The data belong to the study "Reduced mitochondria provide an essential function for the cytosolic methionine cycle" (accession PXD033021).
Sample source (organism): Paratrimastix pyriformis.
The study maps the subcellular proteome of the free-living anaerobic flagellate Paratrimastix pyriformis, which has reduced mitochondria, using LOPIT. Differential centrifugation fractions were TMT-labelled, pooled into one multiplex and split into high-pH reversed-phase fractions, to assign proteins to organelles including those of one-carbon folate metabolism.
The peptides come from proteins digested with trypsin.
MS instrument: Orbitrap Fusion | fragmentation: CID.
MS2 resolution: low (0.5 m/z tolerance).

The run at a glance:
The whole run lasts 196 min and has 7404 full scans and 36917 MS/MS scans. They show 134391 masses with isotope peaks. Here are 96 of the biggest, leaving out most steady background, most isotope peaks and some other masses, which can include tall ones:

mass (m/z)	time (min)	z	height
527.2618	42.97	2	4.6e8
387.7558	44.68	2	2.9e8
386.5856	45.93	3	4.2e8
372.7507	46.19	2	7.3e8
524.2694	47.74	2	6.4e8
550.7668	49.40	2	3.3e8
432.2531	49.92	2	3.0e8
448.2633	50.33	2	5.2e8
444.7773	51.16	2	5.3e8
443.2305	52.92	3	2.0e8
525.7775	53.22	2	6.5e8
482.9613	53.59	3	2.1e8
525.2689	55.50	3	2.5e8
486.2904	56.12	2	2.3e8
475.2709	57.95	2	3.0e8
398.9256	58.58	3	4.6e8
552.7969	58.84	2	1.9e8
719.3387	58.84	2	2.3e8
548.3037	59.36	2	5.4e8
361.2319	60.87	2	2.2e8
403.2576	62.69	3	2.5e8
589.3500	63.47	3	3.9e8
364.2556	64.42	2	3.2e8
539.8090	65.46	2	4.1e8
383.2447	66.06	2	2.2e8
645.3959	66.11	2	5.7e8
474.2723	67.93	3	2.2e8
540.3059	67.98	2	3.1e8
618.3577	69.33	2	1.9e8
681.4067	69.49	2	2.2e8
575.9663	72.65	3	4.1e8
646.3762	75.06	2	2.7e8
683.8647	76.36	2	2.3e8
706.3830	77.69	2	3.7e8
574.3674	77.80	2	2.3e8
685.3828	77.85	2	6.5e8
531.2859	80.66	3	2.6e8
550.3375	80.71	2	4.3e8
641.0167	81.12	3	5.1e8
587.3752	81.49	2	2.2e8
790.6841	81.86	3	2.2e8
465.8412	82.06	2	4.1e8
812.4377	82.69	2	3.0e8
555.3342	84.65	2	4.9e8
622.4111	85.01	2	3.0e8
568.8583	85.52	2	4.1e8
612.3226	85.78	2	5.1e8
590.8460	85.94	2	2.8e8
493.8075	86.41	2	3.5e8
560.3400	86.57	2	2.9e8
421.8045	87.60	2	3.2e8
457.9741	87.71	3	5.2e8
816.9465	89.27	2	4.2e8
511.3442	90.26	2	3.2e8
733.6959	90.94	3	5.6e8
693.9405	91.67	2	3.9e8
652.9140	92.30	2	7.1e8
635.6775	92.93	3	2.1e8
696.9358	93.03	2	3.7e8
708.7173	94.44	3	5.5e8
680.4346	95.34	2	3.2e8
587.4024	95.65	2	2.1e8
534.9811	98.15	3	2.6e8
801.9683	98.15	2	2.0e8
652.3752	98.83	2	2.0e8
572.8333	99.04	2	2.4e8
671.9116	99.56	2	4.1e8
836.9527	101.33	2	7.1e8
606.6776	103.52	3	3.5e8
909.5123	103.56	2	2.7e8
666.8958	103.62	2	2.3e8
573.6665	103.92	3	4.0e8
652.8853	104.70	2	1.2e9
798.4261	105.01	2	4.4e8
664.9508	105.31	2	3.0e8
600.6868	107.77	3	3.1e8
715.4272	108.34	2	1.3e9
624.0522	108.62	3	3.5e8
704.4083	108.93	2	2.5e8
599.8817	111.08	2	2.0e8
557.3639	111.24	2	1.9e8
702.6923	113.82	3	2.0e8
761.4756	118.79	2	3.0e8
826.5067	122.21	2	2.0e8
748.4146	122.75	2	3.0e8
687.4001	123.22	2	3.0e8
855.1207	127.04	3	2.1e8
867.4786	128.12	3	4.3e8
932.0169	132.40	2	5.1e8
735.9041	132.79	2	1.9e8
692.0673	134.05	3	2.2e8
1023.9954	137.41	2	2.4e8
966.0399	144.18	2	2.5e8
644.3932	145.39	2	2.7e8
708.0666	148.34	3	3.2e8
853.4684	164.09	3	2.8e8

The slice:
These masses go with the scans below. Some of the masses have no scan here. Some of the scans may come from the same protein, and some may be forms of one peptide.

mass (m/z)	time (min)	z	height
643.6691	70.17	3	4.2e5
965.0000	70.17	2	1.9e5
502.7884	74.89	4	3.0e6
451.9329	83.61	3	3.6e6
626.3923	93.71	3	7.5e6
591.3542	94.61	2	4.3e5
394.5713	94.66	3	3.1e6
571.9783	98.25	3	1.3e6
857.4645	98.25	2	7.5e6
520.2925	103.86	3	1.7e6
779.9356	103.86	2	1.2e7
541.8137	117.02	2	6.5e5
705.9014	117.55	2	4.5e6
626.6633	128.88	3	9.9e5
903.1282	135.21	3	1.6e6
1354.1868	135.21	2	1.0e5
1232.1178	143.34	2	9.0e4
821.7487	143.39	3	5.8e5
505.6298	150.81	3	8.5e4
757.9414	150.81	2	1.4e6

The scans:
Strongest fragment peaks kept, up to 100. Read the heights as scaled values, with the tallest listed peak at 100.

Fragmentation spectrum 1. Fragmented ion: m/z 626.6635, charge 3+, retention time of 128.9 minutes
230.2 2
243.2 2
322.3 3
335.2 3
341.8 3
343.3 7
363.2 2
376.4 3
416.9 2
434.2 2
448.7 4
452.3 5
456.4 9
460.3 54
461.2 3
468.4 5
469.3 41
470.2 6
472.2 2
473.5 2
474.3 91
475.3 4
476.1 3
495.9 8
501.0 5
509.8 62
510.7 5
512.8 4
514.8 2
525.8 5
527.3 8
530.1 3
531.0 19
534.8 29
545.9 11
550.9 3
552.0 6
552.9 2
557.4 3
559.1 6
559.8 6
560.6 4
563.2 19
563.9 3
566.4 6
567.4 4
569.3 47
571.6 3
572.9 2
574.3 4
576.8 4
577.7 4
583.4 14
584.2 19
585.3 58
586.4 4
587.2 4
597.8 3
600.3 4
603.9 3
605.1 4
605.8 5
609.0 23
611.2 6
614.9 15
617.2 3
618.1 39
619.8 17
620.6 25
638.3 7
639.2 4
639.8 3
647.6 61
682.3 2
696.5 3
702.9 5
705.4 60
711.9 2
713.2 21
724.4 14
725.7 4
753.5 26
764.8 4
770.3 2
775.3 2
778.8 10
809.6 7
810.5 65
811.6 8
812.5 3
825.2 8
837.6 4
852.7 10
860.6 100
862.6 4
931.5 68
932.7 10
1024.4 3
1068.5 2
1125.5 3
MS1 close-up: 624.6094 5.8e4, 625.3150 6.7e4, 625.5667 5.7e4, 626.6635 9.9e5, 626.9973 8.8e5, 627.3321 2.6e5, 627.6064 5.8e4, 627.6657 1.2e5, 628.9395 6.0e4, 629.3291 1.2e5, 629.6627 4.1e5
Ranked matches:
1. [+229.1629]-LIEPAGHAFEDFFR, probability 99%
Matched peaks: [(322.3, "y2"), (343.3, "b1"), (456.4, "b2"), (469.3, "y3"), (470.2, "y3 iso1"), (474.3, "b7++"), (509.8, "b8++"), (534.8, "y8++"), (557.4, "a3"), (563.2, "y9++"), (583.4, "b9++"), (584.2, "y4"), (585.3, "b3"), (586.4, "b3 iso1"), (647.6, "y11++"), (682.3, "b4"), (705.4, "b11++"), (713.2, "y5"), (753.5, "b5"), (778.8, "b12++"), (810.5, "b6"), (811.6, "b6 iso1"), (852.7, "b13++"), (860.6, "y6"), (931.5, "y7"), (932.7, "y7 iso1"), (1068.5, "y8"), (1125.5, "y9")]

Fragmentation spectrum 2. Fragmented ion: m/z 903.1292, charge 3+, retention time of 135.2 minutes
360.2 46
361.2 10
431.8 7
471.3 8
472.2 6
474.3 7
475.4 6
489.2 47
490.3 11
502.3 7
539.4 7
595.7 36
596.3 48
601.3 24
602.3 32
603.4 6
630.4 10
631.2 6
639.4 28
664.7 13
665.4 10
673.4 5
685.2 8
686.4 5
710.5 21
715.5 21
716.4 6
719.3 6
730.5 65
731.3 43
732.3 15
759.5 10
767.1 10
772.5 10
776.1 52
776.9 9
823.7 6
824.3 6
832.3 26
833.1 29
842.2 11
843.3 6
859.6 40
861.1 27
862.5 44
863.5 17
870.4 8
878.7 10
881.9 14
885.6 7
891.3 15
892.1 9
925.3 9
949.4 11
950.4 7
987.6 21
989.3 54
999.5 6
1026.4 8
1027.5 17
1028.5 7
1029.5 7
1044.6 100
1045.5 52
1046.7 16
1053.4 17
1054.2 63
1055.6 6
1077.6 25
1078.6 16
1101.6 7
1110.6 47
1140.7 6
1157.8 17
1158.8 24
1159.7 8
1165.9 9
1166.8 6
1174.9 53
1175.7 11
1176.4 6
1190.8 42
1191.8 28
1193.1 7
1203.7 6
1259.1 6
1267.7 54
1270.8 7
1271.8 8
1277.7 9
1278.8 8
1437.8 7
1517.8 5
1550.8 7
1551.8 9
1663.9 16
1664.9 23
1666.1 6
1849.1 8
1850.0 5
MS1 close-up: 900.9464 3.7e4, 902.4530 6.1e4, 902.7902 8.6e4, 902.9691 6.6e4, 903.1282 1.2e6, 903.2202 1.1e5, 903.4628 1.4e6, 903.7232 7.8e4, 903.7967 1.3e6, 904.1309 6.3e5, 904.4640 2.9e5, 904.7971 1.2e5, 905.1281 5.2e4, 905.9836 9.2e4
Ranked matches:
1. [+229.1629]-GSQVNFSQISC[+57.0215]LLGQQELEGQR, probability 99%
Matched peaks: [(360.2, "y3"), (361.2, "y3 iso1"), (471.3, "y4-H2O"), (474.3, "a3"), (489.2, "y4"), (490.3, "y4 iso1"), (502.3, "b3"), (601.3, "b4"), (602.3, "y5"), (603.4, "y5 iso1"), (710.5, "b11-H2O++"), (715.5, "b5"), (716.4, "b5 iso1"), (759.5, "y13++"), (767.1, "b12-H2O++"), (776.1, "b12++"), (823.7, "b13-H2O++"), (832.3, "b13++"), (859.6, "y7"), (861.1, "b14++"), (862.5, "b6"), (863.5, "b6 iso1"), (925.3, "b15++"), (949.4, "b7"), (950.4, "b7 iso1"), (987.6, "y8"), (989.3, "b16++"), (1027.5, "y9-NH3"), (1028.5, "y9-NH3 iso1"), (1044.6, "y9"), (1045.5, "y9 iso1"), (1054.2, "y18++"), (1077.6, "b8"), (1078.6, "b8 iso1"), (1110.6, "b18++"), (1140.7, "y10-NH3"), (1157.8, "y10"), (1158.8, "y20-H2O++"), (1165.9, "b19-H2O++"), (1174.9, "b19++"), (1190.8, "b9"), (1191.8, "b9 iso1"), (1270.8, "y11"), (1277.7, "b10"), (1278.8, "b10 iso1"), (1437.8, "b11"), (1517.8, "y13"), (1550.8, "b12"), (1663.9, "b13"), (1849.1, "b15"), (1850.0, "b15 iso1")]

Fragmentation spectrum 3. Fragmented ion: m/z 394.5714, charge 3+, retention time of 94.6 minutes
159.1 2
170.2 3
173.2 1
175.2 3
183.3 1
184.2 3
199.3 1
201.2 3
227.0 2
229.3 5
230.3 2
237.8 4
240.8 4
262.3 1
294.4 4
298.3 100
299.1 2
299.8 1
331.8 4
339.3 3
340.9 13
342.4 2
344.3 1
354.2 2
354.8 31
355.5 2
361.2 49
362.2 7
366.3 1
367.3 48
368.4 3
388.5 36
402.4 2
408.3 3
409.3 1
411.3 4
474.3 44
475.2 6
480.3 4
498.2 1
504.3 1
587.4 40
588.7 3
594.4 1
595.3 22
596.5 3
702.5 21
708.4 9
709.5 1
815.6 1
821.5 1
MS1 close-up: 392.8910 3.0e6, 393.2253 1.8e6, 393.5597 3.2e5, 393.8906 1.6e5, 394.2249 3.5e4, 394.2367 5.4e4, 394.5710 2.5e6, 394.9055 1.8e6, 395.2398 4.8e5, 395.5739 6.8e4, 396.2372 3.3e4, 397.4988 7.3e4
Ranked matches:
1. [+229.1629]-HLDLLWR, probability 99%
Matched peaks: [(175.2, "y1"), (184.2, "b1++"), (237.8, "y3++"), (240.8, "b2++"), (294.4, "y4++"), (298.3, "b3++"), (339.3, "a1"), (354.8, "b4++"), (361.2, "y2"), (362.2, "y2 iso1"), (367.3, "b1"), (368.4, "b1 iso1"), (388.5, "precursor-H2O+++"), (402.4, "b5-H2O++"), (408.3, "y6++"), (411.3, "b5++"), (474.3, "y3"), (475.2, "y3 iso1"), (480.3, "b2"), (587.4, "y4"), (595.3, "b3"), (702.5, "y5"), (708.4, "b4"), (709.5, "b4 iso1"), (821.5, "b5")]

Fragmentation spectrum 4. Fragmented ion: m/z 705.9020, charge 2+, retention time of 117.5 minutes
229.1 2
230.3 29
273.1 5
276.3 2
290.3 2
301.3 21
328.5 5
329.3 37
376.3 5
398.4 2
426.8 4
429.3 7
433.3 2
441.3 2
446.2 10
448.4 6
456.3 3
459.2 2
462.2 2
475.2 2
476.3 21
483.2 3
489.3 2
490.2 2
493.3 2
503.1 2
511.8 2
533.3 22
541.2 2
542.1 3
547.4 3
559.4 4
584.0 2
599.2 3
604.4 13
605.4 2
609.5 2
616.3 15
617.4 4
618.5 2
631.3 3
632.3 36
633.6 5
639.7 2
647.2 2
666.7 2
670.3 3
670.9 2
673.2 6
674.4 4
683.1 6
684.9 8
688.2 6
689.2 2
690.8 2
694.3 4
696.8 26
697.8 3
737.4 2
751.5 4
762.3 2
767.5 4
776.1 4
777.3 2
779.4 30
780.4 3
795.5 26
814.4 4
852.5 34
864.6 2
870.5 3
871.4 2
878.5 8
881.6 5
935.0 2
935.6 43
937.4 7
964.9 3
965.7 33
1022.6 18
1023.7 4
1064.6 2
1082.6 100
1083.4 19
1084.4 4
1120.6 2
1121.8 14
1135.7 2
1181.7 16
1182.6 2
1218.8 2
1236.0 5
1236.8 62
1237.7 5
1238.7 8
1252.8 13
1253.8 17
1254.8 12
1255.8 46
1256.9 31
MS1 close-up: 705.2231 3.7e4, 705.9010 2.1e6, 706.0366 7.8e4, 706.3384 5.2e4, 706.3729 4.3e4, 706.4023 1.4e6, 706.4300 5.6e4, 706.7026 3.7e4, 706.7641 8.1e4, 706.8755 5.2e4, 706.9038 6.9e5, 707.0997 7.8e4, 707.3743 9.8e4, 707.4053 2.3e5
Ranked matches:
1. [+229.1629]-VFGVYGIGVDR, probability 99%
Matched peaks: [(273.1, "y2-NH3"), (301.3, "a1"), (329.3, "b1"), (429.3, "y4-NH3"), (446.2, "y4"), (448.4, "a2"), (476.3, "b2"), (533.3, "b3"), (559.4, "y5"), (604.4, "a4"), (616.3, "y6"), (617.4, "y6 iso1"), (632.3, "b4"), (696.8, "precursor-H2O++"), (762.3, "y7-NH3"), (779.4, "y7"), (780.4, "y7 iso1"), (795.5, "b5"), (852.5, "b6"), (878.5, "y8"), (935.6, "y9"), (965.7, "b7"), (1022.6, "b8"), (1023.7, "b8 iso1"), (1064.6, "y10-H2O"), (1082.6, "y10"), (1121.8, "b9"), (1218.8, "b10-H2O"), (1236.8, "b10"), (1237.7, "b10 iso1")]

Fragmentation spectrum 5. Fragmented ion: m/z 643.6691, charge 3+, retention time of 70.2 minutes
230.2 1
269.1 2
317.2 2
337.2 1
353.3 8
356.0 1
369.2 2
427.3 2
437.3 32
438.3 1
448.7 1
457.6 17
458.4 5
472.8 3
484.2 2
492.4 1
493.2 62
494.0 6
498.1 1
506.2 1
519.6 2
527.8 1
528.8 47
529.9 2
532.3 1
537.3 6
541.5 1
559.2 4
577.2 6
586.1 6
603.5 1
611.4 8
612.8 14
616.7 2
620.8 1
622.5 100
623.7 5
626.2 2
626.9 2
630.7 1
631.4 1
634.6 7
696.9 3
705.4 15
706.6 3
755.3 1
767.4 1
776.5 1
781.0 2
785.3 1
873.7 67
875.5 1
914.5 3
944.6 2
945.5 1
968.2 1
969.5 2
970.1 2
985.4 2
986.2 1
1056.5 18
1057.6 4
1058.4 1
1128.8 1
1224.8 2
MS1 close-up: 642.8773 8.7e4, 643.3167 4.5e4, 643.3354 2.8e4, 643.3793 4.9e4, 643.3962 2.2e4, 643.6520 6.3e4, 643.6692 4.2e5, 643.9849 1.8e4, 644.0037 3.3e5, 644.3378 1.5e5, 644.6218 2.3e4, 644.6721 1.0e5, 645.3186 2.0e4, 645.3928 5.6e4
Ranked matches:
1. [+229.1629]-EEAPEEAAPAPAPAPPR, probability 99%
Matched peaks: [(353.3, "y7++"), (437.3, "y9++"), (457.6, "b6++"), (472.8, "y10++"), (493.2, "b7++"), (528.8, "b8++"), (537.3, "y5"), (559.2, "b3"), (577.2, "b9++"), (612.8, "b10++"), (696.9, "b12++"), (705.4, "y7"), (706.6, "y7 iso1"), (776.5, "y8"), (781.0, "b14++"), (873.7, "y9"), (914.5, "b6"), (944.6, "y10"), (945.5, "y10 iso1"), (985.4, "b7"), (986.2, "b7 iso1"), (1056.5, "b8"), (1057.6, "b8 iso1")]

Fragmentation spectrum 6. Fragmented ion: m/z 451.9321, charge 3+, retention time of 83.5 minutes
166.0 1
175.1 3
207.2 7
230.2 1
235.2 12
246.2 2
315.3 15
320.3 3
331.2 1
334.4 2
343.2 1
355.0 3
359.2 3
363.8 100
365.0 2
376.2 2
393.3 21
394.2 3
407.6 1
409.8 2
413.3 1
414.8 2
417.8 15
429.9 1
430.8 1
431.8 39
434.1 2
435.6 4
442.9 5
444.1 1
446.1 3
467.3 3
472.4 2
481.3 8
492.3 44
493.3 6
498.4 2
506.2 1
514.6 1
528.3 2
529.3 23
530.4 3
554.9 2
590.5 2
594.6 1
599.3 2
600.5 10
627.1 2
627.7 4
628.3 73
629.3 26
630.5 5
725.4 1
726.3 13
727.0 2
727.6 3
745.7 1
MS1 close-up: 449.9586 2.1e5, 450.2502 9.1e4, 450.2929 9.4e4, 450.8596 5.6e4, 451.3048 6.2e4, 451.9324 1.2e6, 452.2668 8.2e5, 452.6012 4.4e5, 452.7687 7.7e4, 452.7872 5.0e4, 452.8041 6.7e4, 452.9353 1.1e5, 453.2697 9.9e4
Ranked matches:
1. [+229.1629]-EIGVPHVFAR, probability 99%
Matched peaks: [(175.1, "y1"), (315.3, "y5++"), (359.2, "b1"), (363.8, "y6++"), (393.3, "y3"), (394.2, "y3 iso1"), (431.8, "b6++"), (481.3, "b7++"), (492.3, "y4"), (493.3, "y4 iso1"), (529.3, "b3"), (530.4, "b3 iso1"), (590.5, "b9++"), (600.5, "a4"), (628.3, "b4"), (726.3, "y6")]

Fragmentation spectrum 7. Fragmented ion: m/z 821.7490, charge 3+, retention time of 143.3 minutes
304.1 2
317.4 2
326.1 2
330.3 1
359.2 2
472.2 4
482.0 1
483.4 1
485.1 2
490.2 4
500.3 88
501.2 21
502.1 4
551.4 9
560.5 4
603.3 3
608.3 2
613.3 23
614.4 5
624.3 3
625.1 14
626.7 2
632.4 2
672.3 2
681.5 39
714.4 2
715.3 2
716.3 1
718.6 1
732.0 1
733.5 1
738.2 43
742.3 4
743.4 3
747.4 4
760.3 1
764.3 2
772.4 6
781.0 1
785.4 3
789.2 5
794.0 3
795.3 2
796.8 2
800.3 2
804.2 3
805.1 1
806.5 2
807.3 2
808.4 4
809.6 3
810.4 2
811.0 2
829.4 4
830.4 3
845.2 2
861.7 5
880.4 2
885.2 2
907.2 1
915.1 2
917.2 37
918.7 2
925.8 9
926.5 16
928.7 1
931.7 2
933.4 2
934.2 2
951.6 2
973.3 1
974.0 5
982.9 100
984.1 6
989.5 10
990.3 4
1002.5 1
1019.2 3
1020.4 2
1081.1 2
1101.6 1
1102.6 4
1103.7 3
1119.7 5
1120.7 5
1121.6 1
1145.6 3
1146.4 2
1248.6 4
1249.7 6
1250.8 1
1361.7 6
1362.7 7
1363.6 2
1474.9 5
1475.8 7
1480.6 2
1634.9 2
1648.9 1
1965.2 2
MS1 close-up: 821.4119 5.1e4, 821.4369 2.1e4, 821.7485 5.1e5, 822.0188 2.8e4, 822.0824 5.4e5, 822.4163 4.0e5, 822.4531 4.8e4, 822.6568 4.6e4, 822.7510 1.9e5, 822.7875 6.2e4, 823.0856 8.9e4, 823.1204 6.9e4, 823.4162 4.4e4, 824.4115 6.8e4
Ranked matches:
1. [+229.1629]-SPAFDADSVEILC[+57.0215]SELPVER, probability 99%
Matched peaks: [(304.1, "y2"), (500.3, "y4"), (501.2, "y4 iso1"), (608.3, "y10++"), (613.3, "y5"), (625.1, "b10++"), (632.4, "b4"), (681.5, "b11++"), (738.2, "b12++"), (742.3, "y6"), (747.4, "b5"), (829.4, "y7"), (861.7, "b14++"), (917.2, "b15-H2O++"), (925.8, "b15++"), (933.4, "b7"), (982.9, "b16++"), (989.5, "y8"), (990.3, "y8 iso1"), (1102.6, "y9"), (1103.7, "y9 iso1"), (1119.7, "b9"), (1248.6, "b10"), (1361.7, "b11"), (1362.7, "b11 iso1"), (1474.9, "b12")]

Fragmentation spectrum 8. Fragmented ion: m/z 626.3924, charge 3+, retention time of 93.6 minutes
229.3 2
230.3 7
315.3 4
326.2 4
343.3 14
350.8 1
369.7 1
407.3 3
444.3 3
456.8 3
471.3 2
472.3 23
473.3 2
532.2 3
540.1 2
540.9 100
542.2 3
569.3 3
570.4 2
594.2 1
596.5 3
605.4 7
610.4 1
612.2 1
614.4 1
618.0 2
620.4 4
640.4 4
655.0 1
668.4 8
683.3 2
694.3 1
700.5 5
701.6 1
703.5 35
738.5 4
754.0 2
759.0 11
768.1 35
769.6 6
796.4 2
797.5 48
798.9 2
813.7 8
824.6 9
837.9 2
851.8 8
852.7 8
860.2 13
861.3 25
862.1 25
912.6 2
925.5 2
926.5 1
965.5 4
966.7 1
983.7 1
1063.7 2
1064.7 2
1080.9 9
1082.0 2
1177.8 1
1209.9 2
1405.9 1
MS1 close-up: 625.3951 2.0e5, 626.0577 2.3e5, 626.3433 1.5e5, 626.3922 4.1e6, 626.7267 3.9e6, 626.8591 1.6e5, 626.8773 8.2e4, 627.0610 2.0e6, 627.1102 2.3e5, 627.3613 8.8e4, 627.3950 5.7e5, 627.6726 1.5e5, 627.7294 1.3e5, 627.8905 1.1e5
Ranked matches:
1. [+229.1629]-IEPVEPAVLK[+229.1629]PAR, probability 99%
Matched peaks: [(315.3, "a1"), (326.2, "y3-NH3"), (343.3, "b1 or y3"), (407.3, "y5++"), (444.3, "a2"), (456.8, "y6++"), (472.3, "b2"), (473.3, "b2 iso1"), (540.9, "y8++"), (569.3, "b3"), (596.5, "y9-H2O++"), (605.4, "y9++"), (620.4, "precursor-H2O+++"), (668.4, "b4"), (700.5, "y4"), (701.6, "y4 iso1"), (703.5, "y11++"), (759.0, "b10-H2O++ or y12-H2O++"), (768.1, "y12++ or b10++"), (797.5, "b5"), (813.7, "y5"), (912.6, "y6"), (965.5, "b7"), (966.7, "b7 iso1"), (983.7, "y7"), (1080.9, "y8"), (1082.0, "y8 iso1"), (1177.8, "b9"), (1405.9, "y11")]

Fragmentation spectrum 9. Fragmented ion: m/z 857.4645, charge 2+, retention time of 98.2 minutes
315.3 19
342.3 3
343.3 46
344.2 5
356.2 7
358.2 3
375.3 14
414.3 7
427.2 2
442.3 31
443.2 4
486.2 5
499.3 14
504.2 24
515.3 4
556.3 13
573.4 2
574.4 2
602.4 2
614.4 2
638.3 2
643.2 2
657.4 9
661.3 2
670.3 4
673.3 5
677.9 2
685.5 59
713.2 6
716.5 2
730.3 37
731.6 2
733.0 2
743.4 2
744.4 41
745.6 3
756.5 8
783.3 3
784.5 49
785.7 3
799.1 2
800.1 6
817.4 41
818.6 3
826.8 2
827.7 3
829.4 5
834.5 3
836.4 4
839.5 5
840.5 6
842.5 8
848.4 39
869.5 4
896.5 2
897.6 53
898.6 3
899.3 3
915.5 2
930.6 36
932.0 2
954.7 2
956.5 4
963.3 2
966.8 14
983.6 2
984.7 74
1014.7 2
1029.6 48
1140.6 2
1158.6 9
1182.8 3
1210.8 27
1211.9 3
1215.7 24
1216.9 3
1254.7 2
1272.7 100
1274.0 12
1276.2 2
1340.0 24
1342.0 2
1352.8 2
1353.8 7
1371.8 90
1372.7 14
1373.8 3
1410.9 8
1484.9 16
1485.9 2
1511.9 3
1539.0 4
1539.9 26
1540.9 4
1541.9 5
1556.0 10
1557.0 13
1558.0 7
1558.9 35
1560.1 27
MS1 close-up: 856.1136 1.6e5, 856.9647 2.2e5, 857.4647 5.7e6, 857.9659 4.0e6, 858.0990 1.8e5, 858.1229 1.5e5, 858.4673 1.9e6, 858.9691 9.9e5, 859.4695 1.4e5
Ranked matches:
1. [+229.1629]-LVGGEVLSPEEAER, probability 99%
Matched peaks: [(315.3, "a1"), (343.3, "b1"), (358.2, "y3-NH3"), (375.3, "y3"), (414.3, "a2"), (442.3, "b2"), (443.2, "b2 iso1"), (486.2, "y4-H2O"), (499.3, "b3"), (504.2, "y4"), (515.3, "y9++"), (556.3, "b4"), (657.4, "a5"), (685.5, "b5"), (730.3, "y6"), (756.5, "a6"), (784.5, "b6"), (817.4, "y7"), (818.6, "y7 iso1"), (848.4, "precursor-H2O++"), (897.6, "b7"), (898.6, "b7 iso1"), (930.6, "y8"), (966.8, "b8-H2O"), (984.7, "b8"), (1029.6, "y9"), (1140.6, "y10-H2O"), (1158.6, "y10"), (1182.8, "a10"), (1210.8, "b10"), (1211.9, "b10 iso1"), (1215.7, "y11"), (1216.9, "y11 iso1"), (1254.7, "y12-H2O"), (1272.7, "y12"), (1340.0, "b11"), (1371.8, "y13"), (1372.7, "y13 iso1"), (1410.9, "b12"), (1511.9, "a13"), (1539.9, "b13"), (1540.9, "b13 iso1")]

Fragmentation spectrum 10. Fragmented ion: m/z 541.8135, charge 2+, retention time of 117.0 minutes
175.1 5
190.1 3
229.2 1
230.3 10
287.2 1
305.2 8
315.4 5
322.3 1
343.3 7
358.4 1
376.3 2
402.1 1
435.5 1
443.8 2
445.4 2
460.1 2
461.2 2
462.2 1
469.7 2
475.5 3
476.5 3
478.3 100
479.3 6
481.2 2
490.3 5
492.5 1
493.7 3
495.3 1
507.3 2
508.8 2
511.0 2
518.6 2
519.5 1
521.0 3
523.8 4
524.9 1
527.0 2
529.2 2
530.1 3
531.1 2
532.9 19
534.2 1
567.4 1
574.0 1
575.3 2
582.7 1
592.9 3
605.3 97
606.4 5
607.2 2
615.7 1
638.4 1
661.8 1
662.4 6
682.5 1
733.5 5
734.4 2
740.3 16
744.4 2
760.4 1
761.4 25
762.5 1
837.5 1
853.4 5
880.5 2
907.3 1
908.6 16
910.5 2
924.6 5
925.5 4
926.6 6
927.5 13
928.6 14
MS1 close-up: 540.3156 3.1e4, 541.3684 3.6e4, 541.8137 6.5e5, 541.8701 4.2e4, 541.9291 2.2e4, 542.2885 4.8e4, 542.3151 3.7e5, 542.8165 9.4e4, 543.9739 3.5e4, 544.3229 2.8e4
Ranked matches:
1. [+229.1629]-LFDGVFR, probability 99%
Matched peaks: [(175.1, "y1"), (305.2, "y2-NH3"), (343.3, "b1"), (478.3, "y4"), (479.3, "y4 iso1"), (490.3, "b2"), (532.9, "precursor-H2O++"), (605.3, "b3"), (606.4, "b3 iso1"), (662.4, "b4"), (733.5, "a5"), (740.3, "y6"), (761.4, "b5"), (762.5, "b5 iso1"), (880.5, "a6"), (908.6, "b6")]

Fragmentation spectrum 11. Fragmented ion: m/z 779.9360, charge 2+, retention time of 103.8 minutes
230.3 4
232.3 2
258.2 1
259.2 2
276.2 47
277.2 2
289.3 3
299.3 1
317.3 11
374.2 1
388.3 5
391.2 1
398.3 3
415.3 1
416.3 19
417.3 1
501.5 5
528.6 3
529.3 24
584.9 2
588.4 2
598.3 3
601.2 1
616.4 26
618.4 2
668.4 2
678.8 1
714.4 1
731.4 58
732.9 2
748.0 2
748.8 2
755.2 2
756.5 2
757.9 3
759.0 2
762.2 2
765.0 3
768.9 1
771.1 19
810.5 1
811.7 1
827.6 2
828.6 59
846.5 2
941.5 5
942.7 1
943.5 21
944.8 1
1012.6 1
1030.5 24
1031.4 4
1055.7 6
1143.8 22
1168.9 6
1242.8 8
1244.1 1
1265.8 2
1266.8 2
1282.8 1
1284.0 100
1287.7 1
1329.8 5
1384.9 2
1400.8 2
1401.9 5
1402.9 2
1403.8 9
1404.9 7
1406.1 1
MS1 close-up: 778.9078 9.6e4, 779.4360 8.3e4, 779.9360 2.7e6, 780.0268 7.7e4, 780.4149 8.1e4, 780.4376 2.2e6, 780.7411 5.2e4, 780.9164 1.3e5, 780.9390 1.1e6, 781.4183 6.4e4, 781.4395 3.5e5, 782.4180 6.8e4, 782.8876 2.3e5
Ranked matches:
1. [+229.1629]-SVISPDLNLDTR, probability 99%
Matched peaks: [(259.2, "y2-NH3"), (276.2, "y2"), (289.3, "a1"), (317.3, "b1"), (388.3, "a2"), (398.3, "b2-H2O"), (416.3, "b2"), (417.3, "b2 iso1"), (501.5, "a3"), (529.3, "b3"), (598.3, "b4-H2O"), (616.4, "b4"), (618.4, "y5"), (731.4, "y6"), (771.1, "precursor-H2O++"), (828.6, "b6"), (941.5, "b7"), (942.7, "b7 iso1"), (943.5, "y8"), (1030.5, "y9"), (1031.4, "y9 iso1"), (1055.7, "b8"), (1143.8, "y10"), (1168.9, "b9"), (1242.8, "y11"), (1265.8, "b10-H2O"), (1266.8, "b10-NH3"), (1284.0, "b10"), (1384.9, "b11")]

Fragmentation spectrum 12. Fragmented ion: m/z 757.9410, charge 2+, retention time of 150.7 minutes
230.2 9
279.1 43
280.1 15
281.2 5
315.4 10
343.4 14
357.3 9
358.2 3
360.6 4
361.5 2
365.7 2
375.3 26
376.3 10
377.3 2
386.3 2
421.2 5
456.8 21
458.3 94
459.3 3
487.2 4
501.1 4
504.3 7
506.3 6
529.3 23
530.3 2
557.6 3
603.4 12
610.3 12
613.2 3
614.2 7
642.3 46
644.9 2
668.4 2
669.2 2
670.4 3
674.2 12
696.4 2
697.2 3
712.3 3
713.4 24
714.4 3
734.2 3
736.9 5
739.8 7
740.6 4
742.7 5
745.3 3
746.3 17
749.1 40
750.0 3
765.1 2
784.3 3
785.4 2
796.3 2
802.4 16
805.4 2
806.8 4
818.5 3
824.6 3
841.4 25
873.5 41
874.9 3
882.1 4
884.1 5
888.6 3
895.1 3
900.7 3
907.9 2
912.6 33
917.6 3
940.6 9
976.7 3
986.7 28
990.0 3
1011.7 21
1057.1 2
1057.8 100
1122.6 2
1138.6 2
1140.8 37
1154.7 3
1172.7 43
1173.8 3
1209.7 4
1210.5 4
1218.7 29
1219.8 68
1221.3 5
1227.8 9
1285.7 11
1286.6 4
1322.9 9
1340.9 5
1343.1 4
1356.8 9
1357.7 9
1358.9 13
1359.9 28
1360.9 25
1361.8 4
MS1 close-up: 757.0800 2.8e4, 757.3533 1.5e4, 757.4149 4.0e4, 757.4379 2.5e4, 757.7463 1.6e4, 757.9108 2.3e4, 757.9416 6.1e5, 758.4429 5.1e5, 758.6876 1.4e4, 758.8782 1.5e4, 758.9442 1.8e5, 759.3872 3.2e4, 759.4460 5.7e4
Ranked matches:
1. [+229.1629]-LDALAQAVESLR, probability 99%
Matched peaks: [(315.4, "a1"), (343.4, "b1"), (357.3, "y3-H2O"), (375.3, "y3"), (458.3, "b2"), (459.3, "b2 iso1"), (487.2, "y4-NH3"), (504.3, "y4"), (529.3, "b3"), (530.3, "b3 iso1"), (603.4, "y5"), (642.3, "b4"), (674.2, "y6"), (713.4, "b5"), (714.4, "b5 iso1"), (749.1, "precursor-H2O++"), (802.4, "y7"), (824.6, "b6-NH3"), (841.4, "b6"), (873.5, "y8"), (912.6, "b7"), (986.7, "y9"), (1011.7, "b8"), (1057.8, "y10"), (1122.6, "b9-H2O"), (1140.8, "b9"), (1154.7, "y11-H2O"), (1172.7, "y11"), (1173.8, "y11 iso1"), (1209.7, "b10-H2O"), (1227.8, "b10"), (1322.9, "b11-H2O"), (1340.9, "b11")]

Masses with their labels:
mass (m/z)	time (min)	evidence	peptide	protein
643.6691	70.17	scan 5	[+229.1629]-EEAPEEAAPAPAPAPPR	DNA-directed RNA polymerase subunit (A0ABQ8UK52)
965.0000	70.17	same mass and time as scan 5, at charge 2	[+229.1629]-EEAPEEAAPAPAPAPPR	DNA-directed RNA polymerase subunit (A0ABQ8UK52)
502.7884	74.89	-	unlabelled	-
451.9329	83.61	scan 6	[+229.1629]-EIGVPHVFAR	DNA-directed RNA polymerase subunit (A0ABQ8UK52)
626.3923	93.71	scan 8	[+229.1629]-IEPVEPAVLK[+229.1629]PAR	DNA-directed RNA polymerase subunit (A0ABQ8UK52)
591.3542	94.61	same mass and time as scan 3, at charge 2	[+229.1629]-HLDLLWR	DNA-directed RNA polymerase subunit (A0ABQ8UK52)
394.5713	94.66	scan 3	[+229.1629]-HLDLLWR	DNA-directed RNA polymerase subunit (A0ABQ8UK52)
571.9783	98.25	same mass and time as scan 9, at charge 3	[+229.1629]-LVGGEVLSPEEAER	DNA-directed RNA polymerase subunit (A0ABQ8UK52)
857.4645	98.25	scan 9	[+229.1629]-LVGGEVLSPEEAER	DNA-directed RNA polymerase subunit (A0ABQ8UK52)
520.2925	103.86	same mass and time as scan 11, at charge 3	[+229.1629]-SVISPDLNLDTR	DNA-directed RNA polymerase subunit (A0ABQ8UK52)
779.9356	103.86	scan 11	[+229.1629]-SVISPDLNLDTR	DNA-directed RNA polymerase subunit (A0ABQ8UK52)
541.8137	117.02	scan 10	[+229.1629]-LFDGVFR	DnaJ subfamily C member 2 (A0ABQ8UIU4)
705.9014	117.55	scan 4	[+229.1629]-VFGVYGIGVDR	DNA-directed RNA polymerase subunit (A0ABQ8UK52)
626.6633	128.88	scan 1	[+229.1629]-LIEPAGHAFEDFFR	DnaJ subfamily C member 2 (A0ABQ8UIU4)
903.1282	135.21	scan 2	[+229.1629]-GSQVNFSQISC[+57.0215]LLGQQELEGQR	DNA-directed RNA polymerase subunit (A0ABQ8UK52)
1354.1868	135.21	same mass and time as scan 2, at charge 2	[+229.1629]-GSQVNFSQISC[+57.0215]LLGQQELEGQR	DNA-directed RNA polymerase subunit (A0ABQ8UK52)
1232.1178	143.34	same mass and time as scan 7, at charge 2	[+229.1629]-SPAFDADSVEILC[+57.0215]SELPVER	DnaJ subfamily C member 2 (A0ABQ8UIU4)
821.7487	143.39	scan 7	[+229.1629]-SPAFDADSVEILC[+57.0215]SELPVER	DnaJ subfamily C member 2 (A0ABQ8UIU4)
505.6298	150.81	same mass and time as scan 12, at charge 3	[+229.1629]-LDALAQAVESLR	DnaJ subfamily C member 2 (A0ABQ8UIU4)
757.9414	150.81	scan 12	[+229.1629]-LDALAQAVESLR	DnaJ subfamily C member 2 (A0ABQ8UIU4)

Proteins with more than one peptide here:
- Scans 1, 7, 10 and 12: 4 peptides of DnaJ subfamily C member 2 (PAPYR_7162, A0ABQ8UIU4). These scans cover residues 327-340, 568-574 and 748-779 of its 1146 residues.
- Scans 2, 3, 4, 5, 6, 8, 9 and 11: 8 peptides of DNA-directed RNA polymerase subunit (PAPYR_4329, A0ABQ8UK52). These scans cover residues 388-394, 498-511, 574-595, 807-819, 1028-1049, 1776-1786 and 1896-1912 of its 1959 residues.